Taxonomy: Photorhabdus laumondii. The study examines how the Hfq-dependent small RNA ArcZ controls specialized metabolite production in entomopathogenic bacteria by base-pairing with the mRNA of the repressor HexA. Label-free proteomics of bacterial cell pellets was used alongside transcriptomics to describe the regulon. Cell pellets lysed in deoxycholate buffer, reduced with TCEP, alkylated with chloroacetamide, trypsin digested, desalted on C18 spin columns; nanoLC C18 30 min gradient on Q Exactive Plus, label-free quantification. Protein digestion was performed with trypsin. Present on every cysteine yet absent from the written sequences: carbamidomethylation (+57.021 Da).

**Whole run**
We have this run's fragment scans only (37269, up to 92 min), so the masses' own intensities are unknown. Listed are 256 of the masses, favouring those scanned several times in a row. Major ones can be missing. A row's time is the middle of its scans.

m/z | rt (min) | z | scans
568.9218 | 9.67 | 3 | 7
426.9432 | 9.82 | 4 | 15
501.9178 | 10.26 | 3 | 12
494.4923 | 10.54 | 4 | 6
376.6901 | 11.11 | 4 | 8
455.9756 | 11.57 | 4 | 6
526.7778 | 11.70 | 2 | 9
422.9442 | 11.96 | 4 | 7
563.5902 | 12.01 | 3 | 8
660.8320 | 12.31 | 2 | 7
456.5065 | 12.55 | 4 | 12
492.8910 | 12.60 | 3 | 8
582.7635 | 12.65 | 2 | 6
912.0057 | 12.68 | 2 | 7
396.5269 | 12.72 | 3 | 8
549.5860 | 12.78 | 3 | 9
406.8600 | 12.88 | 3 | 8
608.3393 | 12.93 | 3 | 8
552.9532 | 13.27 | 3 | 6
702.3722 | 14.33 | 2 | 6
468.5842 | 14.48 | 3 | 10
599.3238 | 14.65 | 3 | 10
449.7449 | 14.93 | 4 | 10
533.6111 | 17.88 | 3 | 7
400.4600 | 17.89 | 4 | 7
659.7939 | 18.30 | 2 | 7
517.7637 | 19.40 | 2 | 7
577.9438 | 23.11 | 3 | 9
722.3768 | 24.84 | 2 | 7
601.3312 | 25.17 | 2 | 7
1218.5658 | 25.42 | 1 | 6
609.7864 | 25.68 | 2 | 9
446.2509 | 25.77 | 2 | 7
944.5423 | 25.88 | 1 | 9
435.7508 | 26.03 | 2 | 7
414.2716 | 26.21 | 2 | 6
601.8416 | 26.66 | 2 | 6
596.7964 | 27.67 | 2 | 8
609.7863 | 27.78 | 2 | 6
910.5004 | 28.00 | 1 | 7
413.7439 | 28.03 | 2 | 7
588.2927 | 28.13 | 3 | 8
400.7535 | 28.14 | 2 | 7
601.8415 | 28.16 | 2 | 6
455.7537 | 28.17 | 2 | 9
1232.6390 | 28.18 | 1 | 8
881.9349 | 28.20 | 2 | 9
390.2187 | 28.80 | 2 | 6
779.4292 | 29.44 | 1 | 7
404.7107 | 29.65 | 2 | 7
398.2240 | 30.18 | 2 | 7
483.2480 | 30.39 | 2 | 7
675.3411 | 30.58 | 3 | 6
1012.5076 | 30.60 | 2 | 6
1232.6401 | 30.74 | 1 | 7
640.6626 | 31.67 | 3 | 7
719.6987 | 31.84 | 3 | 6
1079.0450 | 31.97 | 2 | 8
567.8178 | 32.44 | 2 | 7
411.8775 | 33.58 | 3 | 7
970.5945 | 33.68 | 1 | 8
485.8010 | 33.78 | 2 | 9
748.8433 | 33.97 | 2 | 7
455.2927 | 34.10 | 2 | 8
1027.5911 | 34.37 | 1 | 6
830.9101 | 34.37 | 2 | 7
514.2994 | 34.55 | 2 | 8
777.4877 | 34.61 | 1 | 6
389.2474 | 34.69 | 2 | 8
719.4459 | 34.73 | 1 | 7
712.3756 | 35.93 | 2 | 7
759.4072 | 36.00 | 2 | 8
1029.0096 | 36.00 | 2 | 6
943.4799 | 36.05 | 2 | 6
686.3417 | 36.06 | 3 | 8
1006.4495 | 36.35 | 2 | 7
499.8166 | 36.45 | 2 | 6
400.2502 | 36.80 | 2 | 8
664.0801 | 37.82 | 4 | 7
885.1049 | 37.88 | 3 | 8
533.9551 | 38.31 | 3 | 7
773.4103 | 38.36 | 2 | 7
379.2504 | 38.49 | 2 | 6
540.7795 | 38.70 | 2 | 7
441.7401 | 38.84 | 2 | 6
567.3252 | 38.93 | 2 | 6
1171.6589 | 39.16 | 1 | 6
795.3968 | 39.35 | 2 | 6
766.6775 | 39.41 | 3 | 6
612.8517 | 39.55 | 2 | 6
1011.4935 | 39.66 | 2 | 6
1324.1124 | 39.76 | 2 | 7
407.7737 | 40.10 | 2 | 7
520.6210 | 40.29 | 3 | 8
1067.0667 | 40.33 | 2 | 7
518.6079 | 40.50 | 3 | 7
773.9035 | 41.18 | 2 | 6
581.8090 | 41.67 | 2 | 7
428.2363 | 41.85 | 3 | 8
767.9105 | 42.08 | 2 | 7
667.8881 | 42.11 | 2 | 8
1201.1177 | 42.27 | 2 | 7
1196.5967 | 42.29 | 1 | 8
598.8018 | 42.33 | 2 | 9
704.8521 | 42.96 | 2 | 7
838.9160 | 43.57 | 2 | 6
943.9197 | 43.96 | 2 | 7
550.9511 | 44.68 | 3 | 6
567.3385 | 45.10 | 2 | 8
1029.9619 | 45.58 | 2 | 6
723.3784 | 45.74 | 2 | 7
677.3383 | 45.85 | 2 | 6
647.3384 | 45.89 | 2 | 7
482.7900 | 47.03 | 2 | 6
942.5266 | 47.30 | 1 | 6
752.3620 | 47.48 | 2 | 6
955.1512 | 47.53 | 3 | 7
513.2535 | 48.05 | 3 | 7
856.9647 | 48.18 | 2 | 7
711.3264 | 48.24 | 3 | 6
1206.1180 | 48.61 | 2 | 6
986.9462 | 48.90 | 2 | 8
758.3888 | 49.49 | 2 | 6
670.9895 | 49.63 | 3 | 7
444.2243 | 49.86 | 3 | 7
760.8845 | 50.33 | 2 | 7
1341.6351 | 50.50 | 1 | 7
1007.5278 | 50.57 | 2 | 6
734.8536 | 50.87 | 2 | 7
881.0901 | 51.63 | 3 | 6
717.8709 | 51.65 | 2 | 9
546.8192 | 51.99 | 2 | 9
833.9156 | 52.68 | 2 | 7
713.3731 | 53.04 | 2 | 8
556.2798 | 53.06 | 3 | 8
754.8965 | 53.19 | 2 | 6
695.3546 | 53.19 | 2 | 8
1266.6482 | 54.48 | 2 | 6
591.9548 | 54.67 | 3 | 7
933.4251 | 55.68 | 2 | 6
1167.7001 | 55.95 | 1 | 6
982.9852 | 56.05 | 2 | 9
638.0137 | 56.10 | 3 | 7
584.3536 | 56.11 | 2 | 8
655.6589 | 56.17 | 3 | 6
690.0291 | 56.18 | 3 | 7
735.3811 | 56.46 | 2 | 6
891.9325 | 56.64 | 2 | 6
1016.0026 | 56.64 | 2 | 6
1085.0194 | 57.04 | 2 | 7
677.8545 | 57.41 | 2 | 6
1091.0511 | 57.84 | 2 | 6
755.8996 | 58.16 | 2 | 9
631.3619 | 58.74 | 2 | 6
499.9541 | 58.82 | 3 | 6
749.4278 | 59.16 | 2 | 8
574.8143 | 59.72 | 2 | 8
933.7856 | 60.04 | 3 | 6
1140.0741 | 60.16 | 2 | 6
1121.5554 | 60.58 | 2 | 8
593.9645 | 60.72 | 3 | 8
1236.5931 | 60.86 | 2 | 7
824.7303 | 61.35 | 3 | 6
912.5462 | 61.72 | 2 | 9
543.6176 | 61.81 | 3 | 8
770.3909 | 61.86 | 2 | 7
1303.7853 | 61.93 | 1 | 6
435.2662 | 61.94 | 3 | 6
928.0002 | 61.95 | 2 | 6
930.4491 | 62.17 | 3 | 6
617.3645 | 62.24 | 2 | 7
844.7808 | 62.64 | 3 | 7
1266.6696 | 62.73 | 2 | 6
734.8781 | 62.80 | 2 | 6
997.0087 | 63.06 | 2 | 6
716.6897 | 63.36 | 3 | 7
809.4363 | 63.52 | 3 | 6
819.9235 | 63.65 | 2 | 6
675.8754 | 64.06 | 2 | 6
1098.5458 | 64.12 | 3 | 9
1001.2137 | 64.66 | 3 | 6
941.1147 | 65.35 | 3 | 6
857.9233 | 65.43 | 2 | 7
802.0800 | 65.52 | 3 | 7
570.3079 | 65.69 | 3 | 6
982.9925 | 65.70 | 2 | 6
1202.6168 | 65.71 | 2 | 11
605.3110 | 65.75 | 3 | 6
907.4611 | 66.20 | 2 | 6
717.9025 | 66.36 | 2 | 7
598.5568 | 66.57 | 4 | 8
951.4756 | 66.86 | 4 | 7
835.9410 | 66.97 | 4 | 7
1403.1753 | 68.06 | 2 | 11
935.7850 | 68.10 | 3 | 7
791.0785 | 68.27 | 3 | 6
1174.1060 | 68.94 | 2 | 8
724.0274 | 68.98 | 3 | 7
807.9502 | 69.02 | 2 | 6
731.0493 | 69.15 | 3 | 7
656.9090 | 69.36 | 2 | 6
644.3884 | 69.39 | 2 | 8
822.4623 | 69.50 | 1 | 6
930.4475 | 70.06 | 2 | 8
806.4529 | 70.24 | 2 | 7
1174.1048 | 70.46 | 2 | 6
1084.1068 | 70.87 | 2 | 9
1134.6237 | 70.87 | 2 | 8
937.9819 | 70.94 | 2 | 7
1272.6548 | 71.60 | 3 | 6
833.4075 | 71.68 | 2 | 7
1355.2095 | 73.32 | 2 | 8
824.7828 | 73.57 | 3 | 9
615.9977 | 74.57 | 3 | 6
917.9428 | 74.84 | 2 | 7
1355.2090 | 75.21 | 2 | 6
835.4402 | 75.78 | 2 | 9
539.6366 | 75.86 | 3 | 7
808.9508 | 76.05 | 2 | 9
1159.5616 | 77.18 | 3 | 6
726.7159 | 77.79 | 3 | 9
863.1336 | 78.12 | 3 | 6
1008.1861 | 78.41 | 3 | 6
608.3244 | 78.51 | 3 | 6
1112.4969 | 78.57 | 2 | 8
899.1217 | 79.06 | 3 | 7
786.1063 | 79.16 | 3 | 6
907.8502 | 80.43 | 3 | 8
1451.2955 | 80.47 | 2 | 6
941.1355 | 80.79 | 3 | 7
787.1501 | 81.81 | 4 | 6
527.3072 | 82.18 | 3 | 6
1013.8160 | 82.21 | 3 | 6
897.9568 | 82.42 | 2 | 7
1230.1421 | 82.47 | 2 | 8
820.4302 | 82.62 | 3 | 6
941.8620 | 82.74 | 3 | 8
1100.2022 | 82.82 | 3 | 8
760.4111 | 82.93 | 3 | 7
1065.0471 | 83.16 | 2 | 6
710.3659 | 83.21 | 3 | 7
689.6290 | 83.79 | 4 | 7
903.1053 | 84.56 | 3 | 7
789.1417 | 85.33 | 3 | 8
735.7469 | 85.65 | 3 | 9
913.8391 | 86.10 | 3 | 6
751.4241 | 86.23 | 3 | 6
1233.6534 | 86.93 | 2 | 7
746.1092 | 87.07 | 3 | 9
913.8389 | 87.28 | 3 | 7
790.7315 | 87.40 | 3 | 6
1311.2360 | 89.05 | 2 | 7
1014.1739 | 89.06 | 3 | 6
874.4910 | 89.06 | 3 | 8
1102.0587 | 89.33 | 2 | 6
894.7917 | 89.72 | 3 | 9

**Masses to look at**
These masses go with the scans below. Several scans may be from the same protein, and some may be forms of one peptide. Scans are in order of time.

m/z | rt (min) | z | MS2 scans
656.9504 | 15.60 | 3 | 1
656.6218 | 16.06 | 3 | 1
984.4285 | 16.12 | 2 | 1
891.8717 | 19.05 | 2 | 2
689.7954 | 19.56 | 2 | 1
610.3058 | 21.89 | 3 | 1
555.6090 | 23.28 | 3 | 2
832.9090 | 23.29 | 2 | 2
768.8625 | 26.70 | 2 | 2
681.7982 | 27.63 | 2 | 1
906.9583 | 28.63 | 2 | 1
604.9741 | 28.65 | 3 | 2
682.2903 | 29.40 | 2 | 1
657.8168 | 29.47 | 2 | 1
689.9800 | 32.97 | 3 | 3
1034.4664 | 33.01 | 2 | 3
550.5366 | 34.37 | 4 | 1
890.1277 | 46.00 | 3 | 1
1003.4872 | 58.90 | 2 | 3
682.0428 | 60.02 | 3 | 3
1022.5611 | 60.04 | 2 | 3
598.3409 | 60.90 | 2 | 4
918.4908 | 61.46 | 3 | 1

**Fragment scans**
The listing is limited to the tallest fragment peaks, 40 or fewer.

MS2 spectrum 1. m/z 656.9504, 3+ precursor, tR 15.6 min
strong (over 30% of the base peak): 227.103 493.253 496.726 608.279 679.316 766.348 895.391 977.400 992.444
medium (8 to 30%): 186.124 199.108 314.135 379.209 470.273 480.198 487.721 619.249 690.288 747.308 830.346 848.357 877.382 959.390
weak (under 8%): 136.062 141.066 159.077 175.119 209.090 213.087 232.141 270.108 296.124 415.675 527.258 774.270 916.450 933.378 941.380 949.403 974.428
Assignments: y1 = 175.119 | y2 = 232.141 | y3 = 379.209 | y4 = 493.253 | y5 = 608.279 | y6 = 679.316 | y7 = 766.348 | y8 = 895.391 | y9 = 992.444 | y9 2+ = 496.726 | b2 = 186.124 | b6 = 619.249 | b7 = 690.288 | b8 = 747.308 | b9 = 848.357 | b10 = 977.400 | y8-H2O = 877.382 | y9-H2O = 974.428 | y9-H2O 2+ = 487.721 | b9-H2O = 830.346 | b9-H2O 2+ = 415.675 | b10-H2O = 959.390 | b10-H2O 2+ = 480.198 | a10 = 949.403 | int. GT-H2O = 141.066 | int. GT = 159.077 | int. EP-CO = 199.108 | int. EP-H2O = 209.090 | int. EP = 227.103 | int. PES-H2O = 296.124 | int. PES = 314.135
Potential peptides:
- GKGCTDAGTEPESAN(deam)NFGR (confidence 0.95)
Source protein: Killer protein of pyocin s3 (GPY51_13220, A0A6L9JLV3)

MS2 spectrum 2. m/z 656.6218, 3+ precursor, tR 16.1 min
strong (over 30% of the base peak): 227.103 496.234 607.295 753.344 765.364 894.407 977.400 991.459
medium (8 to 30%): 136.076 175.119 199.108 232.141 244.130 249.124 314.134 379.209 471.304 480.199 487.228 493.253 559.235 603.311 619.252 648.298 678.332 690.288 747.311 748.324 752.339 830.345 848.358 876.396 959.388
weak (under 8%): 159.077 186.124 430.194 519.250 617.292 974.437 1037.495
Against scan 1, the neutral mass is about 0.99 Da lighter. Recurring here: that scan's b7, b8, b9, b10, y1, y2, y3 and y4. Moved by the same mass: scan 1's y5 to 607.295, y6 to 678.332, y7 to 765.364, y8 to 894.407, y9 to 991.459.
Assignments: y1 = 175.119 | y2 = 232.141 | y3 = 379.209 | y4 = 493.253 | y5 = 607.295 | y6 = 678.332 | y7 = 765.364 | y8 = 894.407 | y9 = 991.459 | y9 2+ = 496.234 | b2 = 186.124 | b6 = 619.252 | b7 = 690.288 | b8 = 747.311 | b9 = 848.358 | b10 = 977.400 | y8-H2O = 876.396 | y9-NH3 = 974.437 | y9-H2O 2+ = 487.228 | b9-H2O = 830.345 | b10-H2O = 959.388 | b10-H2O 2+ = 480.199 | int. GT = 159.077 | int. EP-CO = 199.108 | int. EP = 227.103 | int. PES = 314.134 | b8 isotope = 748.324
Potential peptides:
- GKGCTDAGTEPESANNFGR (confidence 0.99)
Source protein: Killer protein of pyocin s3 (GPY51_13220, A0A6L9JLV3)

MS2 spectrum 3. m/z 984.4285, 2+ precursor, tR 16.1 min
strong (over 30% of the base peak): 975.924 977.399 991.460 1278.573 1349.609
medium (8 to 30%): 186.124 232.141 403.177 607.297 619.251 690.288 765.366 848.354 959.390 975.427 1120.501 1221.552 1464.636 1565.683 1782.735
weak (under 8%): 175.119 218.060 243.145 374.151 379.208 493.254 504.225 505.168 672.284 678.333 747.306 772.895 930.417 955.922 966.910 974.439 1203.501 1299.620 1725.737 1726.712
The same neutral mass as scan 2, in a different charge state and at about the same time. Recurring here: scan 2's y1, y2, y3, y4, y5, y6, y7 and y9.
Assignments: y1 = 175.119 | y2 = 232.141 | y3 = 379.208 | y4 = 493.254 | y5 = 607.297 | y6 = 678.333 | y7 = 765.366 | y9 = 991.460 | y10 = 1120.501 | y11 = 1221.552 | y12 = 1278.573 | y13 = 1349.609 | y14 = 1464.636 | y15 = 1565.683 | y17 = 1782.735 | y18 2+ = 955.922 | b2 = 186.124 | b3 = 243.145 | b4 = 403.177 | b5 = 504.225 | b6 = 619.251 | b7 = 690.288 | b8 = 747.306 | b9 = 848.354 | b10 = 977.399 | b12 = 1203.501 | y9-NH3 = 974.439 | b7-H2O = 672.284 | b10-H2O = 959.390 | precursor-H2O 2+ = 975.427 | precursor-NH3 2+ = 975.924 | int. GC = 218.060
Potential peptides:
- GKGCTDAGTEPESANNFGR (confidence 0.99)
Source protein: Killer protein of pyocin s3 (GPY51_13220, A0A6L9JLV3)

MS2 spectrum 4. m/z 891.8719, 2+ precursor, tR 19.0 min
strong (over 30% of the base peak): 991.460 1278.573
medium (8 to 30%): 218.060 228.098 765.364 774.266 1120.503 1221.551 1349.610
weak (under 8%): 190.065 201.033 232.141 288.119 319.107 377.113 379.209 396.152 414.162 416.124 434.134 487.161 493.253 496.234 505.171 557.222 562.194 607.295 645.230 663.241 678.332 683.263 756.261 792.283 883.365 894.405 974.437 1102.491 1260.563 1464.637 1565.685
Against scan 3, this peptide measures about 185.11 Da lighter. The peaks in common include that scan's y7, y9, y10, y11, y12, y13, y14 and y15. Shifted by that mass: that scan's b4 to 218.060 (b2 here), b5 to 319.107 (b3 here), b6 to 434.134 (b4 here), b7 to 505.171 (b5 here), b8 to 562.194 (b6 here).
Assignments: y2 = 232.141 | y3 = 379.209 | y4 = 493.253 | y5 = 607.295 | y6 = 678.332 | y7 = 765.364 | y8 = 894.405 | y9 = 991.460 | y9 2+ = 496.234 | y10 = 1120.503 | y11 = 1221.551 | y12 = 1278.573 | y13 = 1349.610 | y14 = 1464.637 | y15 = 1565.685 | b2 = 218.060 | b3 = 319.107 | b4 = 434.134 | b5 = 505.171 | b6 = 562.194 | b7 = 663.241 | b8 = 792.283 | y9-NH3 = 974.437 | y10-H2O = 1102.491 | y12-H2O = 1260.563 | b4-H2O = 416.124 | b5-H2O = 487.161 | b7-H2O = 645.230 | b8-H2O = 774.266 | a2 = 190.065 | precursor-NH3 2+ = 883.365 | int. TDA = 288.119 | int. CTD = 377.113
Potential peptides:
- GCTDAGTEPESANNFGR (confidence 0.99)
Source protein: Killer protein of pyocin s3 (GPY51_13220, A0A6L9JLV3)

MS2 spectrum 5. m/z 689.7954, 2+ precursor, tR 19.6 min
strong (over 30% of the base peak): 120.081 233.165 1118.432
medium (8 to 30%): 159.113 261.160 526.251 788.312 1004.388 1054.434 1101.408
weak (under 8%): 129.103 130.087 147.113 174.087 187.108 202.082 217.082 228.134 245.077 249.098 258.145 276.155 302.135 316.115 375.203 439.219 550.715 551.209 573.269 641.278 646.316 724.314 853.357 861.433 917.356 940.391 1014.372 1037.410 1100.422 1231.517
Assignments: y1 = 147.113 | y2 = 276.155 | y3 = 439.219 | y4 = 526.251 | y5 = 641.278 | y6 = 788.312 | y7 = 917.356 | y8 = 1004.388 | y9 = 1118.432 | y10 = 1231.517 | b2 = 261.160 | b3 = 375.203 | y1-H2O = 129.103 | y1-NH3 = 130.087 | y2-H2O = 258.145 | y6-CH4SO = 724.314 | y7-CH4SO = 853.357 | y8-CH4SO = 940.391 | y9-CH4SO = 1054.434 | y9-H2O = 1100.422 | y9-NH3 = 1101.408 | y9-H2O 2+ = 550.715 | y9-NH3 2+ = 551.209 | b5-H2O = 573.269 | a2 = 233.165 | int. NS-CO = 174.087 | int. NS = 202.082 | int. SE = 217.082 | int. IN = 228.134 | immonium F = 120.081
Potential peptides:
- FINSEM(ox)DSYEK (confidence 0.99)
Source protein: Killer protein of pyocin s3 (GPY51_13220, A0A6L9JLV3)

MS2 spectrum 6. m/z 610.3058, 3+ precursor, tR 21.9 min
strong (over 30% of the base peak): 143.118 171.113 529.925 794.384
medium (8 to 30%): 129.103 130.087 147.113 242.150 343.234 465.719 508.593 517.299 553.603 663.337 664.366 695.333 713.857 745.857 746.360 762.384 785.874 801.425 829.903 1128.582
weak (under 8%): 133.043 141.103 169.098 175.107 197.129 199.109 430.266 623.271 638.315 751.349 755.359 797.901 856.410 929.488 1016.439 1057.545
Assignments: y1 = 147.113 | y3 = 343.234 | y4 = 430.266 | y5 = 517.299 | y6 = 664.366 | y7 = 801.425 | y8 = 929.488 | y9 = 1057.545 | y10 = 1128.582 | y11 2+ = 638.315 | y12 2+ = 695.333 | y13 2+ = 745.857 | y14 2+ = 794.384 | y14 3+ = 529.925 | y15 2+ = 829.903 | y15 3+ = 553.603 | b2 = 171.113 | b3 = 242.150 | y1-H2O = 129.103 | y1-NH3 = 130.087 | y12-CH4SO 2+ = 663.337 | y13-CH4SO 2+ = 713.857 | y14-CH4SO 2+ = 762.384 | y14-NH3 2+ = 785.874 | y15-CH4SO 2+ = 797.901 | y16-H2O 2+ = 856.410 | a2 = 143.118 | int. AP-CO = 141.103 | int. AP = 169.098 | int. PV = 197.129 | int. PT = 199.109 | y13 2+ isotope = 746.360
Potential peptides:
- VAAPTNM(ox)AQQHFSSPVK (confidence 0.99)
Source protein: Killer protein of pyocin s3 (GPY51_13220, A0A6L9JLV3)

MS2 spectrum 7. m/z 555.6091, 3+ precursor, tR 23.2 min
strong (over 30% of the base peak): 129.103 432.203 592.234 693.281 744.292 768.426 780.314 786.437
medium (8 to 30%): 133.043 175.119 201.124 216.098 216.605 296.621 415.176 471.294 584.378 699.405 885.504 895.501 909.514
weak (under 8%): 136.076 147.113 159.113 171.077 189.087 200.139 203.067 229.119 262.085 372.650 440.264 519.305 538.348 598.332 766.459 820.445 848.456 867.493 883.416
Assignments: y1 = 175.119 | y3 = 432.203 | y3 2+ = 216.605 | y4 = 592.234 | y4 2+ = 296.621 | y5 = 693.281 | y6 = 780.314 | b5 = 471.294 | b6 = 584.378 | b7 = 699.405 | b8 = 786.437 | b9 = 885.504 | y3-NH3 = 415.176 | b8-H2O = 768.426 | b9-H2O = 867.493 | int. ST-H2O = 171.077 | int. ST = 189.087 | int. LD-CO = 201.124 | int. DS = 203.067 | int. LD = 229.119 | int. TC = 262.085 | immonium C(cam) = 133.043
Potential peptides:
- KLAGTLDSVSTCPCR (confidence 0.99)
Source protein: Killer protein of pyocin s3 (GPY51_13220, A0A6L9JLV3)

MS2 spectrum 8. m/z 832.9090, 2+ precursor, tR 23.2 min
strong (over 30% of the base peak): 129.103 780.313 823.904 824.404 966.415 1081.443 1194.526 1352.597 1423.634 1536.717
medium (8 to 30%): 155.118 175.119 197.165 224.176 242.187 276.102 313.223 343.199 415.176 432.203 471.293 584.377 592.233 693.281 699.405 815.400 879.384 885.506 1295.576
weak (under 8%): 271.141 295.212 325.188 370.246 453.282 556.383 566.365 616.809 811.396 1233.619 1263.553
Same neutral mass as scan 7, in a different charge state and at about the same time. The peaks in common include that scan's b6, b7, b9, y1, y3, y4, y5 and y6.
Assignments: y1 = 175.119 | y3 = 432.203 | y4 = 592.233 | y5 = 693.281 | y6 = 780.313 | y7 = 879.384 | y8 = 966.415 | y9 = 1081.443 | y10 = 1194.526 | y11 = 1295.576 | y12 = 1352.597 | y13 = 1423.634 | y14 = 1536.717 | b2 = 242.187 | b3 = 313.223 | b4 = 370.246 | b5 = 471.293 | b6 = 584.377 | b7 = 699.405 | b9 = 885.506 | b12 = 1233.619 | y3-NH3 = 415.176 | b2-H2O = 224.176 | b3-H2O = 295.212 | b5-H2O = 453.282 | b6-H2O = 566.365 | a6 = 556.383 | precursor-H2O 2+ = 823.904 | precursor-NH3 2+ = 824.404 | int. LAGT = 343.199
Potential peptides:
- KLAGTLDSVSTCPCR (confidence 0.99)
Source protein: Killer protein of pyocin s3 (GPY51_13220, A0A6L9JLV3)

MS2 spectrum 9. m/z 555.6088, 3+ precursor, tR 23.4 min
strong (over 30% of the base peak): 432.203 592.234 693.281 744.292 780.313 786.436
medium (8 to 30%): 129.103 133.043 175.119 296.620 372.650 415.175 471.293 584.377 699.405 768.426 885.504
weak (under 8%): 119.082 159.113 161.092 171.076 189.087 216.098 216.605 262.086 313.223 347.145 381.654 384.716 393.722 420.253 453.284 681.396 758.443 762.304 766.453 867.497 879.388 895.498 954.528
Same precursor as scan 7 and at about the same time. Recurring here: scan 7's b9, y1, y3, y3 2+, y4, y4 2+, y5 and y6.
Assignments: y1 = 175.119 | y3 = 432.203 | y3 2+ = 216.605 | y4 = 592.234 | y4 2+ = 296.620 | y5 = 693.281 | y5 2+ = 347.145 | y6 = 780.313 | y7 = 879.388 | b3 = 313.223 | b5 = 471.293 | b6 = 584.377 | b7 = 699.405 | b8 = 786.436 | b8 2+ = 393.722 | b9 = 885.504 | y3-NH3 = 415.175 | y6-H2O = 762.304 | y6-H2O 2+ = 381.654 | b5-H2O = 453.284 | b7-H2O = 681.396 | b8-H2O = 768.426 | b8-H2O 2+ = 384.716 | b9-H2O = 867.497 | b10-H2O = 954.528 | a8 = 758.443 | int. ST-CO = 161.092 | int. ST-H2O = 171.076 | int. ST = 189.087 | int. TC = 262.086 | immonium C(cam) = 133.043
Potential peptides:
- KLAGTLDSVSTCPCR (confidence 0.99)
Source protein: Killer protein of pyocin s3 (GPY51_13220, A0A6L9JLV3)

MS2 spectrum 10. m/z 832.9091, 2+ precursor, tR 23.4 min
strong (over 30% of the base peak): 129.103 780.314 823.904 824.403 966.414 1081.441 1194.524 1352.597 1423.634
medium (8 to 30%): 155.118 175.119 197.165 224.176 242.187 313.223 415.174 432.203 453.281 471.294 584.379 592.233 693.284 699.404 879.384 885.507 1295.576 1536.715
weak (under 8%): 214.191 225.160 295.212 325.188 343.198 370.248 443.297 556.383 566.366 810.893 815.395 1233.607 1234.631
Same precursor as scan 8 and at about the same time. Recurring here: scan 8's y7, y8, y9, y10, y11, y12, y13 and y14.
Assignments: y1 = 175.119 | y3 = 432.203 | y4 = 592.233 | y5 = 693.284 | y6 = 780.314 | y7 = 879.384 | y8 = 966.414 | y9 = 1081.441 | y10 = 1194.524 | y11 = 1295.576 | y12 = 1352.597 | y13 = 1423.634 | y14 = 1536.715 | b2 = 242.187 | b3 = 313.223 | b4 = 370.248 | b5 = 471.294 | b6 = 584.379 | b7 = 699.404 | b9 = 885.507 | b12 = 1233.607 | y3-NH3 = 415.174 | b2-H2O = 224.176 | b2-NH3 = 225.160 | b3-H2O = 295.212 | b5-H2O = 453.281 | b6-H2O = 566.366 | a2 = 214.191 | a5 = 443.297 | a6 = 556.383 | precursor-H2O 2+ = 823.904 | precursor-NH3 2+ = 824.403 | int. LAGT = 343.198 | b12 isotope = 1234.631
Potential peptides:
- KLAGTLDSVSTCPCR (confidence 0.99)
Source protein: Killer protein of pyocin s3 (GPY51_13220, A0A6L9JLV3)

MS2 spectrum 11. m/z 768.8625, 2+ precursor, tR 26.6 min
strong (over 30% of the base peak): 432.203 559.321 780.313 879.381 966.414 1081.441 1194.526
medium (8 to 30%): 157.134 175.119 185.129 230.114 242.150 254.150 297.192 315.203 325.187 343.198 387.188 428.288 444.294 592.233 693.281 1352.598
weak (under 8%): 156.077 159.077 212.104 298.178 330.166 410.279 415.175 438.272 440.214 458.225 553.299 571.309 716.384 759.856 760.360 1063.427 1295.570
Against scan 8, the neutral mass is about 128.09 Da lighter. Recurring here: scan 8's y5, y6, y7, y8, y9, y10, y11 and y12. Shifted by that mass: scan 8's b3 to 185.129 (b2 here), b4 to 242.150 (b3 here), b5 to 343.198 (b4 here), b7 to 571.309 (b6 here).
Assignments: y1 = 175.119 | y3 = 432.203 | y4 = 592.233 | y5 = 693.281 | y6 = 780.313 | y7 = 879.381 | y8 = 966.414 | y9 = 1081.441 | y10 = 1194.526 | y11 = 1295.570 | y12 = 1352.598 | b2 = 185.129 | b3 = 242.150 | b4 = 343.198 | b6 = 571.309 | y3-NH3 = 415.175 | y9-H2O = 1063.427 | b4-H2O = 325.187 | b5-H2O = 438.272 | b6-H2O = 553.299 | a2 = 157.134 | a4 = 315.203 | precursor-H2O 2+ = 759.856 | int. GT = 159.077 | int. AGT-H2O = 212.104 | int. AGT = 230.114 | int. TLD = 330.166 | int. GTLD = 387.188 | precursor-H2O 2+ isotope = 760.360
Potential peptides:
- LAGTLDSVSTCPCR (confidence 0.99)
Source protein: Killer protein of pyocin s3 (GPY51_13220, A0A6L9JLV3)

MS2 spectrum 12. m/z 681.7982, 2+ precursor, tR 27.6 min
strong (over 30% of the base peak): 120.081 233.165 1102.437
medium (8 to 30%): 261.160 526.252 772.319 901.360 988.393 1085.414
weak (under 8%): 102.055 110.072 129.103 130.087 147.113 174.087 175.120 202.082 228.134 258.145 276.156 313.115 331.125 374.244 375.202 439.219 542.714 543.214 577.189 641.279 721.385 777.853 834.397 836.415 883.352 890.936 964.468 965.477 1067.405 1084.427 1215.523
Relative to scan 5, the neutral mass is about 15.99 Da lighter. Recurring here: that scan's b2, b3, y1, y2, y3, y4 and y5. Moved by the same mass: that scan's y6 to 772.319, y7 to 901.360, y8 to 988.393, y9 to 1102.437, y10 to 1215.523.
Assignments: y1 = 147.113 | y2 = 276.156 | y3 = 439.219 | y4 = 526.252 | y5 = 641.279 | y6 = 772.319 | y7 = 901.360 | y8 = 988.393 | y9 = 1102.437 | y10 = 1215.523 | b2 = 261.160 | b3 = 375.202 | y1-H2O = 129.103 | y1-NH3 = 130.087 | y2-H2O = 258.145 | y7-H2O = 883.352 | y9-H2O = 1084.427 | y9-NH3 = 1085.414 | y9-H2O 2+ = 542.714 | y9-NH3 2+ = 543.214 | a2 = 233.165 | int. NS-CO = 174.087 | int. NS = 202.082 | int. IN = 228.134 | int. NSE-H2O = 313.115 | int. NSE = 331.125 | immonium E = 102.055 | immonium F = 120.081
Potential peptides:
- FINSEMDSYEK (confidence 0.99)
Source protein: Killer protein of pyocin s3 (GPY51_13220, A0A6L9JLV3)

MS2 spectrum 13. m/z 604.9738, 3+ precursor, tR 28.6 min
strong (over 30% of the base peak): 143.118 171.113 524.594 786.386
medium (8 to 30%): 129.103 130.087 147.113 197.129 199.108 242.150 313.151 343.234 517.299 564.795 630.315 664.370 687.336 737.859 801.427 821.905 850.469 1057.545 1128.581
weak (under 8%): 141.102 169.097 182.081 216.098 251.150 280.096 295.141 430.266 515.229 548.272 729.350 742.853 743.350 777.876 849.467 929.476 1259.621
Compared with scan 6, the neutral mass is about 16.00 Da lighter. Shared peaks include scan 6's y1, y3, y4, y5, y6, y7, y9 and y10. Moved by the same mass, divided by the ion's charge: scan 6's y11 2+ to 630.315, y12 2+ to 687.336, y13 2+ to 737.859, y14 2+ to 786.386, y14 3+ to 524.594.
Assignments: y1 = 147.113 | y3 = 343.234 | y4 = 430.266 | y5 = 517.299 | y6 = 664.370 | y7 = 801.427 | y9 = 1057.545 | y10 = 1128.581 | y10 2+ = 564.795 | y11 = 1259.621 | y11 2+ = 630.315 | y12 2+ = 687.336 | y13 2+ = 737.859 | y14 2+ = 786.386 | y14 3+ = 524.594 | y15 2+ = 821.905 | y15 3+ = 548.272 | b2 = 171.113 | b3 = 242.150 | y1-H2O = 129.103 | y1-NH3 = 130.087 | y13-NH3 2+ = 729.350 | y14-NH3 2+ = 777.876 | a2 = 143.118 | int. AP-CO = 141.102 | int. AP = 169.097 | int. PV = 197.129 | int. PT = 199.108 | int. TN = 216.098 | int. PTN-H2O = 295.141 | int. PTN = 313.151 | int. PTNMA = 515.229
Potential peptides:
- VAAPTNMAQQHFSSPVK (confidence 0.99)
Source protein: Killer protein of pyocin s3 (GPY51_13220, A0A6L9JLV3)

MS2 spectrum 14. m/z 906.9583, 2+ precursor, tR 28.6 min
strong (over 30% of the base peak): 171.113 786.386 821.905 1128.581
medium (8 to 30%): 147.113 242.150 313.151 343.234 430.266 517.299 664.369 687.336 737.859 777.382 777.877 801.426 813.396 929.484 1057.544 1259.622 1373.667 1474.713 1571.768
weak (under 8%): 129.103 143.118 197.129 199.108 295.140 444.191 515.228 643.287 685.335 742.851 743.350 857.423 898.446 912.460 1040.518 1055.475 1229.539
Same neutral mass as scan 13, at another charge and at about the same time. Recurring here: that scan's y7, y9, y10, y11, y12 2+, y13 2+, y14 2+ and y15 2+.
Assignments: y1 = 147.113 | y3 = 343.234 | y4 = 430.266 | y5 = 517.299 | y6 = 664.369 | y7 = 801.426 | y8 = 929.484 | y9 = 1057.544 | y10 = 1128.581 | y11 = 1259.622 | y12 = 1373.667 | y12 2+ = 687.336 | y13 = 1474.713 | y13 2+ = 737.859 | y14 = 1571.768 | y14 2+ = 786.386 | y15 2+ = 821.905 | y16 2+ = 857.423 | b2 = 171.113 | b3 = 242.150 | b7 = 685.335 | y1-H2O = 129.103 | y8-NH3 = 912.460 | y9-NH3 = 1040.518 | y14-H2O 2+ = 777.382 | y14-NH3 2+ = 777.877 | y15-NH3 2+ = 813.396 | a2 = 143.118 | precursor-NH3 2+ = 898.446 | int. PV = 197.129 | int. PT = 199.108 | int. PTN-H2O = 295.140 | int. PTN = 313.151 | int. PTNM = 444.191 | int. PTNMA = 515.228 | int. PTNMAQ = 643.287
Potential peptides:
- VAAPTNMAQQHFSSPVK (confidence 0.99)
Source protein: Killer protein of pyocin s3 (GPY51_13220, A0A6L9JLV3)

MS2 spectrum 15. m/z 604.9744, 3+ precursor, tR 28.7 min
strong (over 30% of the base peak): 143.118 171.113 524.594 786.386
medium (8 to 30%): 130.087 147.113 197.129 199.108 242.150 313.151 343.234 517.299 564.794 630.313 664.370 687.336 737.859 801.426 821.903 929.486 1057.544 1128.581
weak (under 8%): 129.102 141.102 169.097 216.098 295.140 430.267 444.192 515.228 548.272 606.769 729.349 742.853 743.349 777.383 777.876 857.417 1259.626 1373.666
Same neutral mass as scan 14, at another charge and at about the same time. Recurring here: that scan's y10, y11, y12, y12 2+, y13 2+, y14 2+, y15 2+ and y16 2+.
Assignments: y1 = 147.113 | y3 = 343.234 | y4 = 430.267 | y5 = 517.299 | y6 = 664.370 | y7 = 801.426 | y8 = 929.486 | y9 = 1057.544 | y10 = 1128.581 | y10 2+ = 564.794 | y11 = 1259.626 | y11 2+ = 630.313 | y12 = 1373.666 | y12 2+ = 687.336 | y13 2+ = 737.859 | y14 2+ = 786.386 | y14 3+ = 524.594 | y15 2+ = 821.903 | y15 3+ = 548.272 | y16 2+ = 857.417 | b2 = 171.113 | b3 = 242.150 | y1-H2O = 129.102 | y1-NH3 = 130.087 | y13-NH3 2+ = 729.349 | y14-H2O 2+ = 777.383 | y14-NH3 2+ = 777.876 | a2 = 143.118 | int. AP-CO = 141.102 | int. AP = 169.097 | int. PV = 197.129 | int. PT = 199.108 | int. TN = 216.098 | int. PTN-H2O = 295.140 | int. PTN = 313.151 | int. PTNM = 444.192 | int. PTNMA = 515.228
Potential peptides:
- VAAPTNMAQQHFSSPVK (confidence 0.99)
Source protein: Killer protein of pyocin s3 (GPY51_13220, A0A6L9JLV3)

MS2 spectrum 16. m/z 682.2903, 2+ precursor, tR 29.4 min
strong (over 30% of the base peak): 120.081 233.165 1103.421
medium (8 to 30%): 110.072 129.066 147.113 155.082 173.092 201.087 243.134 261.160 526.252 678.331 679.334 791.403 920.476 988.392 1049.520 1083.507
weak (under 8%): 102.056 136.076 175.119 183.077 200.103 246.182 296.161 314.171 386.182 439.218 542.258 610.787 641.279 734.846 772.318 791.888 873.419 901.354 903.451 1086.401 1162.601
Against scan 12, this peptide measures about 0.98 Da heavier. Recurring here: that scan's b2, y1, y3, y4, y5, y6, y7 and y8. Moved by the same mass: scan 12's y9 to 1103.421.
Assignments: y1 = 147.113 | y3 = 439.218 | y4 = 526.252 | y5 = 641.279 | y6 = 772.318 | y7 = 901.354 | y8 = 988.392 | y9 = 1103.421 | b2 = 261.160 | y9-NH3 = 1086.401 | a2 = 233.165 | immonium E = 102.056 | immonium F = 120.081 | immonium Y = 136.076
Potential peptides:
- FIN(deam)SEMDSYEK (confidence 0.99)
Source protein: Killer protein of pyocin s3 (GPY51_13220, A0A6L9JLV3)

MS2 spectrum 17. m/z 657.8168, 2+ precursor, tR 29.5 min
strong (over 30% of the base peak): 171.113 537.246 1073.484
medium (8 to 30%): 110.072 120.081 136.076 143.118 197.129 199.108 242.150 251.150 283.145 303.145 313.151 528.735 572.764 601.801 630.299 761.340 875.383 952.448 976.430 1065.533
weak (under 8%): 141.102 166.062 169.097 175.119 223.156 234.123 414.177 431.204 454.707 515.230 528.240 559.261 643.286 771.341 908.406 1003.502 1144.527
Compared with scan 13, this peptide measures about 498.28 Da lighter. The peaks in common include that scan's b2 and b3. Moved by the same mass, divided by the ion's charge: scan 13's y7 to 303.145 (y2 here), y9 to 559.261 (y4 here), y10 to 630.299 (y5 here), y11 to 761.340 (y6 here), y14 2+ to 537.246 (y9 2+ here).
Assignments: y2 = 303.145 | y3 = 431.204 | y4 = 559.261 | y5 = 630.299 | y6 = 761.340 | y7 = 875.383 | y8 = 976.430 | y9 = 1073.484 | y9 2+ = 537.246 | y10 = 1144.527 | y10 2+ = 572.764 | b2 = 171.113 | b3 = 242.150 | y3-NH3 = 414.177 | y9-H2O 2+ = 528.240 | y9-NH3 2+ = 528.735 | a2 = 143.118 | int. AP-CO = 141.102 | int. AP = 169.097 | int. PT = 199.108 | int. PTN = 313.151 | int. PTNMA = 515.230 | int. PTNMAQ = 643.286 | immonium H = 110.072 | immonium F = 120.081
Potential peptides:
- VAAPTNMAQQHF (confidence 0.99)
Source protein: Killer protein of pyocin s3 (GPY51_13220, A0A6L9JLV3)

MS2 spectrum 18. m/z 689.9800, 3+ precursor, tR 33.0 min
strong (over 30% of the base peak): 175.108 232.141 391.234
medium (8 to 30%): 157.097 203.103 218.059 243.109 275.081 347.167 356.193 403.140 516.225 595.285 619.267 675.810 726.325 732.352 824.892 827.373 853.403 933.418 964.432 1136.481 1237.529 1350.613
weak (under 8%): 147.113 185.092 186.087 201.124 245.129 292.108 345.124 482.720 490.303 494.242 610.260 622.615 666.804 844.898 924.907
Assignments: y2 = 232.141 | y3 = 347.167 | y4 = 494.242 | y5 = 595.285 | y6 = 726.325 | y7 = 827.373 | y8 = 964.432 | y8 2+ = 482.720 | y10 = 1136.481 | y11 = 1237.529 | y11 2+ = 619.267 | y12 = 1350.613 | y12 2+ = 675.810 | y13 2+ = 732.352 | y15 2+ = 824.892 | y16 2+ = 853.403 | y17 2+ = 933.418 | y17 3+ = 622.615 | b2 = 203.103 | y11-H2O 2+ = 610.260 | y12-H2O 2+ = 666.804 | y17-NH3 2+ = 924.907 | b2-H2O = 185.092 | b3-H2O = 345.124 | a2 = 175.108 | int. GQ = 186.087 | int. CG = 218.059 | int. GGQ = 243.109 | int. CGG = 275.081 | int. GGQI = 356.193 | int. CGGQ = 403.140
Potential peptides:
- TTCGGQIITGDHTMTFN(deam)GR (confidence 0.99)
Source protein: Killer protein of pyocin s3 (GPY51_13220, A0A6L9JLV3)

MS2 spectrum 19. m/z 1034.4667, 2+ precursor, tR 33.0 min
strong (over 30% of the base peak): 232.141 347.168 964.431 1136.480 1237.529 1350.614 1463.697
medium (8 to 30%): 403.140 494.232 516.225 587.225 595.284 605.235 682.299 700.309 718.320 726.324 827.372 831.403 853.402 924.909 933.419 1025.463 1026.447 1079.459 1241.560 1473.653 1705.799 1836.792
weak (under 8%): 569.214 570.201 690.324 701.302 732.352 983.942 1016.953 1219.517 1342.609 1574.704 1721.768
The same neutral mass as scan 18, in a different charge state and at about the same time. The peaks in common include scan 18's y7, y8, y10, y11, y12, y13 2+, y16 2+ and y17 2+.
Assignments: y2 = 232.141 | y3 = 347.168 | y4 = 494.232 | y5 = 595.284 | y6 = 726.324 | y7 = 827.372 | y8 = 964.431 | y9 = 1079.459 | y10 = 1136.480 | y11 = 1237.529 | y12 = 1350.614 | y13 = 1463.697 | y13 2+ = 732.352 | y16 = 1705.799 | y16 2+ = 853.402 | y17 2+ = 933.419 | y18 2+ = 983.942 | b6 = 605.235 | b7 = 718.320 | b8 = 831.403 | b12 = 1241.560 | b13 = 1342.609 | b14 = 1473.653 | b15 = 1574.704 | b16 = 1721.768 | b17 = 1836.792 | y11-H2O = 1219.517 | y17-NH3 2+ = 924.909 | b6-H2O = 587.225 | b7-H2O = 700.309 | a7 = 690.324 | precursor-H2O 2+ = 1025.463 | int. CGGQ = 403.140 | b7-H2O isotope = 701.302
Potential peptides:
- TTCGGQIITGDHTMTFN(deam)GR (confidence 0.99)
Source protein: Killer protein of pyocin s3 (GPY51_13220, A0A6L9JLV3)

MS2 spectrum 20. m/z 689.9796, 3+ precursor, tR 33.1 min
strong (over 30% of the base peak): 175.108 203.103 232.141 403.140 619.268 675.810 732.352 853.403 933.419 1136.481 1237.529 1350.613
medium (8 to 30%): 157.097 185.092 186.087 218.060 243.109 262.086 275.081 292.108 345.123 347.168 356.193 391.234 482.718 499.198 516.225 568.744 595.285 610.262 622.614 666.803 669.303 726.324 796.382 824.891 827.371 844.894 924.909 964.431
Same precursor as scan 18 and at about the same time. Recurring here: scan 18's y11 2+, y12, y12 2+, y13 2+, y15 2+, y16 2+, y17 2+ and y17 3+.
Assignments: y2 = 232.141 | y3 = 347.168 | y5 = 595.285 | y6 = 726.324 | y7 = 827.371 | y8 = 964.431 | y8 2+ = 482.718 | y10 = 1136.481 | y10 2+ = 568.744 | y11 = 1237.529 | y11 2+ = 619.268 | y12 = 1350.613 | y12 2+ = 675.810 | y13 2+ = 732.352 | y14 2+ = 796.382 | y15 2+ = 824.891 | y16 2+ = 853.403 | y17 2+ = 933.419 | y17 3+ = 622.614 | b2 = 203.103 | y11-H2O 2+ = 610.262 | y12-H2O 2+ = 666.803 | y16-NH3 2+ = 844.894 | y17-NH3 2+ = 924.909 | b2-H2O = 185.092 | b3-H2O = 345.123 | a2 = 175.108 | int. GQ = 186.087 | int. CG = 218.060 | int. GGQ = 243.109 | int. TC = 262.086 | int. CGG = 275.081 | int. GGQI = 356.193 | int. CGGQ = 403.140
Potential peptides:
- TTCGGQIITGDHTMTFN(deam)GR (confidence 0.99)
Source protein: Killer protein of pyocin s3 (GPY51_13220, A0A6L9JLV3)

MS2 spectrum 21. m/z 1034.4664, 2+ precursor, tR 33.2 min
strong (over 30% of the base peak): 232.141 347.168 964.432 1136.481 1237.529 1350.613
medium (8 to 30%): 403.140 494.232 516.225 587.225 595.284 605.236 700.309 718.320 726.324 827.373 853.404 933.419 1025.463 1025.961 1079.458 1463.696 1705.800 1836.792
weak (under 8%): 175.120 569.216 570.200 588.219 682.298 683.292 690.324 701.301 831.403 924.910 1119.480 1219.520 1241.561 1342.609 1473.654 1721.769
The same neutral mass as scan 18, at another charge and at about the same time. Shared peaks include scan 18's y6, y7, y8, y10, y11, y12, y16 2+ and y17 2+.
Assignments: y1 = 175.120 | y2 = 232.141 | y3 = 347.168 | y4 = 494.232 | y5 = 595.284 | y6 = 726.324 | y7 = 827.373 | y8 = 964.432 | y9 = 1079.458 | y10 = 1136.481 | y11 = 1237.529 | y12 = 1350.613 | y13 = 1463.696 | y16 = 1705.800 | y16 2+ = 853.404 | y17 2+ = 933.419 | b6 = 605.236 | b7 = 718.320 | b8 = 831.403 | b12 = 1241.561 | b13 = 1342.609 | b14 = 1473.654 | b16 = 1721.769 | b17 = 1836.792 | y11-H2O = 1219.520 | y17-NH3 2+ = 924.910 | b6-H2O = 587.225 | b7-H2O = 700.309 | a7 = 690.324 | precursor-H2O 2+ = 1025.463 | precursor-NH3 2+ = 1025.961 | int. CGGQ = 403.140 | b6-H2O isotope = 588.219 | b7-H2O isotope = 701.301
Potential peptides:
- TTCGGQIITGDHTMTFN(deam)GR (confidence 0.99)
Source protein: Killer protein of pyocin s3 (GPY51_13220, A0A6L9JLV3)

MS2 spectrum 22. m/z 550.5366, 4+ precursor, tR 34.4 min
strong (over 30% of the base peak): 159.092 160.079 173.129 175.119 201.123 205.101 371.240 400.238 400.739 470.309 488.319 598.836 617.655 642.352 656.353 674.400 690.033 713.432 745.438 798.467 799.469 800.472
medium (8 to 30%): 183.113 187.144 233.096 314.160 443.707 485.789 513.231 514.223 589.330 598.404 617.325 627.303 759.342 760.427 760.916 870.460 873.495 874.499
Assignments: y1 = 175.119 | y3 = 371.240 | y4 = 470.309 | y5 = 598.404 | y6 = 713.432 | y9 2+ = 485.789 | y11 2+ = 598.836 | y12 2+ = 642.352 | y16 2+ = 870.460 | y18 3+ = 656.353 | y19 3+ = 690.033 | b2 = 233.096 | a2 = 205.101
Potential peptides:
- MTVQGYHVSPESGLDKVPVR (confidence 0.99)
Source protein: a variant or close relative of Killer protein of pyocin s3 (GPY51_13220, A0A6L9JLV3)

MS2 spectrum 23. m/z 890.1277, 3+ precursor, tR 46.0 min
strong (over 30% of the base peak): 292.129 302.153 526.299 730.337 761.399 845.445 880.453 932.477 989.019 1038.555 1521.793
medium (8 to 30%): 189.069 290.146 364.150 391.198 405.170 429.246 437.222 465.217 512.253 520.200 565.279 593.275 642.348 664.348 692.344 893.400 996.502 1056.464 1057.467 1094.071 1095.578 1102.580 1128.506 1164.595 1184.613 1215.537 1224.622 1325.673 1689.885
Assignments: y4 = 429.246 | y5 = 526.299 | y8 = 880.453 | y10 = 1095.578 | y11 = 1224.622 | y12 = 1325.673 | y14 = 1521.793 | y14 2+ = 761.399 | y16 = 1689.885 | y16 2+ = 845.445 | y18 2+ = 932.477 | y19 2+ = 989.019 | y20 2+ = 1038.555 | y21 2+ = 1102.580 | b2 = 189.069 | b3 = 302.153 | b4 = 465.217 | b5 = 593.275 | b6 = 692.344 | y21-NH3 2+ = 1094.071 | a4 = 437.222 | a5 = 565.279 | a6 = 664.348 | int. YQ = 292.129 | int. YQV = 391.198 | int. PVTESK = 642.348
Potential peptides:
- MGIYQVLSSPAPVTESKPEQPPQGK (confidence 0.99)
Source protein: a variant or close relative of Killer protein of pyocin s3 (GPY51_13220, A0A6L9JLV3)

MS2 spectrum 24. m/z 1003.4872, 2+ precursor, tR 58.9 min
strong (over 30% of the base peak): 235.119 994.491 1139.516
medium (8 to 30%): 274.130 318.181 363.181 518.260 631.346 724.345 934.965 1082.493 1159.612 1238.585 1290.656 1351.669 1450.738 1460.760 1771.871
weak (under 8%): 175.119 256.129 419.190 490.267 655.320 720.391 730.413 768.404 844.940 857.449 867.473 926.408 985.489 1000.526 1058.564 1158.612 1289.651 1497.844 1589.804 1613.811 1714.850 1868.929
Assignments: y1 = 175.119 | y3 = 363.181 | y6 = 724.345 | y8 = 926.408 | y10 = 1082.493 | y11 = 1139.516 | y12 = 1238.585 | y13 = 1351.669 | y14 = 1450.738 | y15 = 1613.811 | y16 = 1714.850 | y17 = 1771.871 | y18 = 1868.929 | y18 2+ = 934.965 | b2 = 235.119 | b6 = 655.320 | b7 = 768.404 | b8 = 867.473 | b3-H2O = 274.130 | precursor-H2O 2+ = 994.491 | int. PGT = 256.129 | int. PGTY = 419.190 | int. PGTYV = 518.260 | int. PGTYVI = 631.346
Potential peptides:
- HPGTYVIVGGVSDVFDMGR (confidence 0.90)
Source protein: Killer protein of pyocin s3 (GPY51_13220, A0A6L9JLV3)

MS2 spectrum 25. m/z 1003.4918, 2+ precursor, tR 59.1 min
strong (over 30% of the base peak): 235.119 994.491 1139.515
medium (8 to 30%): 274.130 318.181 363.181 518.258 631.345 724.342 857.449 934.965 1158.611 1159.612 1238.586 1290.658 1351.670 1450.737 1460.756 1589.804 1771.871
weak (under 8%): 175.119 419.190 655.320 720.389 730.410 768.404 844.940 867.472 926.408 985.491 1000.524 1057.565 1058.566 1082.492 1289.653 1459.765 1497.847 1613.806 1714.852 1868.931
Same precursor as scan 24 and at about the same time. The peaks in common include that scan's y12, y13, y14, y15, y16, y17, y18 and y18 2+.
Assignments: y1 = 175.119 | y3 = 363.181 | y6 = 724.342 | y8 = 926.408 | y10 = 1082.492 | y11 = 1139.515 | y12 = 1238.586 | y13 = 1351.670 | y14 = 1450.737 | y15 = 1613.806 | y16 = 1714.852 | y17 = 1771.871 | y18 = 1868.931 | y18 2+ = 934.965 | b2 = 235.119 | b6 = 655.320 | b7 = 768.404 | b8 = 867.472 | b3-H2O = 274.130 | precursor-H2O 2+ = 994.491 | int. PGTY = 419.190 | int. PGTYV = 518.258 | int. PGTYVI = 631.345
Potential peptides:
- HPGTYVIVGGVSDVFDMGR (confidence 0.99)
Source protein: Killer protein of pyocin s3 (GPY51_13220, A0A6L9JLV3)
Probable second peptide in the scan: FGIVEGLMTTVHATTATQK, charge 2, m/z 1003.03; its peaks: b3 = 318.181 | y7 = 720.389 | y8 = 857.449 | y10 = 1057.565 | y11 = 1158.611 | y12 = 1289.653 | y14 = 1459.765

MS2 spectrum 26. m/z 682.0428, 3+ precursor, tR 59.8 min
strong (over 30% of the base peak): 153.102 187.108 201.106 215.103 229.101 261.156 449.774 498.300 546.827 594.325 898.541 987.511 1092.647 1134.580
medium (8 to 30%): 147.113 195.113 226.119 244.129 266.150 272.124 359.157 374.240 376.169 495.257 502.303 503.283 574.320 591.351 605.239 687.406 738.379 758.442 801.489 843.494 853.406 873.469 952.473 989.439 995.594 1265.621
Assignments: y1 = 147.113 | y5 = 591.351 | y7 = 801.489 | y8 = 898.541 | y8 2+ = 449.774 | y9 = 995.594 | y9 2+ = 498.300 | y10 = 1092.647 | y10 2+ = 546.827 | y16 2+ = 843.494 | b2 = 215.103 | b3 = 272.124 | b4 = 359.157 | b9 = 853.406 | b10 = 952.473 | y5-NH3 = 574.320 | y6-NH3 = 687.406 | a2 = 187.108 | a3 = 244.129 | int. PP = 195.113 | int. PPA = 266.150 | int. PPATQ = 495.257 | int. PPPPI = 502.303 | int. PPATQV = 594.325
Potential peptides:
- DVGSPPATQVPPPPIPVFTK (confidence 0.99)
Source protein: Killer protein of pyocin s3 (GPY51_13220, A0A6L9JLV3)

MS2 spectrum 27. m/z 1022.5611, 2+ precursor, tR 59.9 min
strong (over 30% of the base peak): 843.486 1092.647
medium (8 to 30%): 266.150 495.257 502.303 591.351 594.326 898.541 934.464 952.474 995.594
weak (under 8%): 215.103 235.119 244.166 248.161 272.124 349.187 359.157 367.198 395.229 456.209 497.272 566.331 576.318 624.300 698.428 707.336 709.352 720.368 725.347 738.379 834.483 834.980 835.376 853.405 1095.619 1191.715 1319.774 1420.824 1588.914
The same neutral mass as scan 26, at another charge and at about the same time. Recurring here: scan 26's b4, b9, b10, y5, y8, y9, y10 and y16 2+.
Assignments: y2 = 248.161 | y3 = 395.229 | y5 = 591.351 | y8 = 898.541 | y9 = 995.594 | y10 = 1092.647 | y11 = 1191.715 | y12 = 1319.774 | y13 = 1420.824 | y15 = 1588.914 | y16 2+ = 843.486 | b2 = 215.103 | b3 = 272.124 | b4 = 359.157 | b5 = 456.209 | b7 = 624.300 | b8 = 725.347 | b9 = 853.405 | b10 = 952.474 | y16-H2O 2+ = 834.483 | y16-NH3 2+ = 834.980 | b8-H2O = 707.336 | b10-H2O = 934.464 | int. PPA = 266.150 | int. PPAT = 367.198 | int. PPATQ = 495.257 | int. PATQV = 497.272 | int. PPPPI = 502.303 | int. PPATQV = 594.326
Potential peptides:
- DVGSPPATQVPPPPIPVFTK (confidence 0.99)
Source protein: Killer protein of pyocin s3 (GPY51_13220, A0A6L9JLV3)

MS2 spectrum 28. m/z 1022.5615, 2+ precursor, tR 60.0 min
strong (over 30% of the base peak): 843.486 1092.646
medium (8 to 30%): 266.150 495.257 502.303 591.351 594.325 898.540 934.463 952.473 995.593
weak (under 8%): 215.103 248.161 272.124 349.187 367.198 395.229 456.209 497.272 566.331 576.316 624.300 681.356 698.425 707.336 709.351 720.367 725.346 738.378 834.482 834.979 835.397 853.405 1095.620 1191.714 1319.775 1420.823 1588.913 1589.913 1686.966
The same precursor as scan 27 and at about the same time. The peaks in common include that scan's y8, y9, y10, y11, y12, y13, y15 and y16 2+.
Assignments: y2 = 248.161 | y3 = 395.229 | y5 = 591.351 | y8 = 898.540 | y9 = 995.593 | y10 = 1092.646 | y11 = 1191.714 | y12 = 1319.775 | y13 = 1420.823 | y15 = 1588.913 | y16 2+ = 843.486 | b2 = 215.103 | b3 = 272.124 | b5 = 456.209 | b7 = 624.300 | b8 = 725.346 | b9 = 853.405 | b10 = 952.473 | y16-H2O 2+ = 834.482 | y16-NH3 2+ = 834.979 | b8-H2O = 707.336 | b9-H2O = 835.397 | b10-H2O = 934.463 | int. PPA = 266.150 | int. PPAT = 367.198 | int. PPATQ = 495.257 | int. PATQV = 497.272 | int. PPPPI = 502.303 | int. PPATQV = 594.325 | y15 isotope = 1589.913
Potential peptides:
- DVGSPPATQVPPPPIPVFTK (confidence 0.99)
Source protein: Killer protein of pyocin s3 (GPY51_13220, A0A6L9JLV3)

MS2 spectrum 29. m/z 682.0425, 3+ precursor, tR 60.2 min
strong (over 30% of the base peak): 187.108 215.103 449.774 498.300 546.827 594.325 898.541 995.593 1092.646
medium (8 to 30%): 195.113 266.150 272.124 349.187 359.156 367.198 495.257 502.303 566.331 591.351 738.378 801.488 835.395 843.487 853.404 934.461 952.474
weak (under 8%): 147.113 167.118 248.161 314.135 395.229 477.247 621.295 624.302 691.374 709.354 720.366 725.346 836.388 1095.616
The same precursor as scan 26 and at about the same time. The peaks in common include that scan's y7, y8, y8 2+, y9, y9 2+, y10, y10 2+ and y16 2+.
Assignments: y1 = 147.113 | y2 = 248.161 | y3 = 395.229 | y5 = 591.351 | y7 = 801.488 | y8 = 898.541 | y8 2+ = 449.774 | y9 = 995.593 | y9 2+ = 498.300 | y10 = 1092.646 | y10 2+ = 546.827 | y16 2+ = 843.487 | b2 = 215.103 | b3 = 272.124 | b4 = 359.156 | b7 = 624.302 | b8 = 725.346 | b9 = 853.404 | b10 = 952.474 | b9-H2O = 835.395 | b10-H2O = 934.461 | a2 = 187.108 | int. PP-CO = 167.118 | int. PP = 195.113 | int. PPA = 266.150 | int. PPAT = 367.198 | int. PPATQ = 495.257 | int. PPPPI = 502.303 | int. PPATQV = 594.325 | b9-H2O isotope = 836.388
Potential peptides:
- DVGSPPATQVPPPPIPVFTK (confidence 0.99)
Source protein: Killer protein of pyocin s3 (GPY51_13220, A0A6L9JLV3)

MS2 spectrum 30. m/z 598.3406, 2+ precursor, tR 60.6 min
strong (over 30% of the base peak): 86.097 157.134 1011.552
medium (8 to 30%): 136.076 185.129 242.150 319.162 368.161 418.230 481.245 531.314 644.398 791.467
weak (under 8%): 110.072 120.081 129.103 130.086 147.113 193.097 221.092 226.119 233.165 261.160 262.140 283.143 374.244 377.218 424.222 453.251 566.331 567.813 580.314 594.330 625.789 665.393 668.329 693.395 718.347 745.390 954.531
Assignments: y1 = 147.113 | y2 = 262.140 | y3 = 319.162 | y4 = 418.230 | y5 = 531.314 | y6 = 644.398 | y7 = 791.467 | y8 = 954.531 | y9 = 1011.552 | b2 = 185.129 | b3 = 242.150 | y1-H2O = 129.103 | y1-NH3 = 130.086 | a2 = 157.134 | int. GY-CO = 193.097 | int. GY = 221.092 | int. FL-CO = 233.165 | int. FL = 261.160 | int. GYF = 368.161 | int. FLL = 374.244 | int. YFL = 424.222 | int. IGYF = 481.245 | immonium L/I = 86.097 | immonium F = 120.081 | immonium Y = 136.076
Potential peptides:
- AIGYFLLVGDK (confidence 0.99)
Source protein: Killer protein of pyocin s3 (GPY51_13220, A0A6L9JLV3)

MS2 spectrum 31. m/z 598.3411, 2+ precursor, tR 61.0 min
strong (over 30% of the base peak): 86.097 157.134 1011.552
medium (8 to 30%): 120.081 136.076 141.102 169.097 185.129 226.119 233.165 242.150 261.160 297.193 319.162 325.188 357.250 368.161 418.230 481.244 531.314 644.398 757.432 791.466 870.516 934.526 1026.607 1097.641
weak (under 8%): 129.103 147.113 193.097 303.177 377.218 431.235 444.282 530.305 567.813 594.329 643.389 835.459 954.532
Same precursor as scan 30 and at about the same time. The peaks in common include scan 30's y1, y3, y4, y5, y6, y7, y8 and y9.
Assignments: y1 = 147.113 | y3 = 319.162 | y4 = 418.230 | y5 = 531.314 | y6 = 644.398 | y7 = 791.466 | y8 = 954.532 | y9 = 1011.552 | b2 = 185.129 | b3 = 242.150 | y1-H2O = 129.103 | a2 = 157.134 | int. GYF = 368.161 | int. IGYF = 481.244 | immonium L/I = 86.097 | immonium F = 120.081 | immonium Y = 136.076
Potential peptides:
- AIGYFLLVGDK (confidence 0.99)
Source protein: Killer protein of pyocin s3 (GPY51_13220, A0A6L9JLV3)
Probable second peptide in the scan: LFVDYLSPLK, charge 2, m/z 597.84; its peaks: b2 = 261.160 | y3 = 357.250 | y4 = 444.282 | y7 = 835.459 | y8 = 934.526

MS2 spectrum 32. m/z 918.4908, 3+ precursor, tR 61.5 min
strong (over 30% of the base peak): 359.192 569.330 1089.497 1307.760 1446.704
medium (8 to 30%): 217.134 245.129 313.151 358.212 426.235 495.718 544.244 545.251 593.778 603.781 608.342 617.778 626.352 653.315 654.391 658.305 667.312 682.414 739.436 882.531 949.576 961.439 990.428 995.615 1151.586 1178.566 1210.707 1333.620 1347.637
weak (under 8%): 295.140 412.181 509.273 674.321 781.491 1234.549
Assignments: y3 = 359.192 | y5 = 569.330 | y6 = 682.414 | y8 = 882.531 | y9 = 995.615 | y11 = 1210.707 | y12 = 1307.760 | b9 = 961.439 | b10 = 1089.497 | b10 2+ = 545.251 | b11 2+ = 593.778 | b12 = 1333.620 | b12 2+ = 667.312 | b13 = 1446.704 | b12-H2O 2+ = 658.305 | int. PF-CO = 217.134 | int. PF = 245.129 | int. PSQ-H2O = 295.140 | int. PSQ = 313.151 | int. PFI = 358.212 | int. IPSQ = 426.235 | int. PSQITV = 626.352
Potential peptides:
- VPPHTGNEEQPFIPSQITVLPIPDK (confidence 0.99)
Source protein: a variant or close relative of Killer protein of pyocin s3 (GPY51_13220, A0A6L9JLV3)

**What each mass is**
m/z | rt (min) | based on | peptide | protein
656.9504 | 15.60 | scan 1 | GKGCTDAGTEPESAN(deam)NFGR | Killer protein of pyocin s3 (A0A6L9JLV3)
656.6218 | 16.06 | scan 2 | GKGCTDAGTEPESANNFGR | Killer protein of pyocin s3 (A0A6L9JLV3)
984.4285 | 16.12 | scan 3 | GKGCTDAGTEPESANNFGR | Killer protein of pyocin s3 (A0A6L9JLV3)
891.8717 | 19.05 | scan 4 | GCTDAGTEPESANNFGR | Killer protein of pyocin s3 (A0A6L9JLV3)
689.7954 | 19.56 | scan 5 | FINSEM(ox)DSYEK | Killer protein of pyocin s3 (A0A6L9JLV3)
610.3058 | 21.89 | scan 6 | VAAPTNM(ox)AQQHFSSPVK | Killer protein of pyocin s3 (A0A6L9JLV3)
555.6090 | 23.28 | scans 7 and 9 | KLAGTLDSVSTCPCR | Killer protein of pyocin s3 (A0A6L9JLV3)
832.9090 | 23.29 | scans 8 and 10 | KLAGTLDSVSTCPCR | Killer protein of pyocin s3 (A0A6L9JLV3)
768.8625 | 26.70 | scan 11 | LAGTLDSVSTCPCR | Killer protein of pyocin s3 (A0A6L9JLV3)
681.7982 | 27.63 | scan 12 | FINSEMDSYEK | Killer protein of pyocin s3 (A0A6L9JLV3)
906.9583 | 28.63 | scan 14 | VAAPTNMAQQHFSSPVK | Killer protein of pyocin s3 (A0A6L9JLV3)
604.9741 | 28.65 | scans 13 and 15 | VAAPTNMAQQHFSSPVK | Killer protein of pyocin s3 (A0A6L9JLV3)
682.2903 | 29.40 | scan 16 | FIN(deam)SEMDSYEK | Killer protein of pyocin s3 (A0A6L9JLV3)
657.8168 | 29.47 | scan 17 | VAAPTNMAQQHF | Killer protein of pyocin s3 (A0A6L9JLV3)
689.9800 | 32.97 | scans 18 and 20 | TTCGGQIITGDHTMTFN(deam)GR | Killer protein of pyocin s3 (A0A6L9JLV3)
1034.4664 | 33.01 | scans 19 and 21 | TTCGGQIITGDHTMTFN(deam)GR | Killer protein of pyocin s3 (A0A6L9JLV3)
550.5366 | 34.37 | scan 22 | MTVQGYHVSPESGLDKVPVR | a variant or close relative of Killer protein of pyocin s3 (A0A6L9JLV3)
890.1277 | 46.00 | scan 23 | MGIYQVLSSPAPVTESKPEQPPQGK | a variant or close relative of Killer protein of pyocin s3 (A0A6L9JLV3)
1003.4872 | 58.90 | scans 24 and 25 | HPGTYVIVGGVSDVFDMGR | Killer protein of pyocin s3 (A0A6L9JLV3)
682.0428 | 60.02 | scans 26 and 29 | DVGSPPATQVPPPPIPVFTK | Killer protein of pyocin s3 (A0A6L9JLV3)
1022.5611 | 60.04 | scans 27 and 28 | DVGSPPATQVPPPPIPVFTK | Killer protein of pyocin s3 (A0A6L9JLV3)
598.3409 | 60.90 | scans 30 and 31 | AIGYFLLVGDK | Killer protein of pyocin s3 (A0A6L9JLV3)
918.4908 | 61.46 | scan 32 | VPPHTGNEEQPFIPSQITVLPIPDK | a variant or close relative of Killer protein of pyocin s3 (A0A6L9JLV3)

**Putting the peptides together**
- Scans 1, 2, 3, 4, 5, 6, 7, 8, 9, 10, 11, 12, 13, 14, 15, 16, 17, 18, 19, 20, 21, 22, 23, 24, 25, 26, 27, 28, 29, 30, 31 and 32: 14 peptides of Killer protein of pyocin s3 (GPY51_13220, A0A6L9JLV3) or of its close relatives.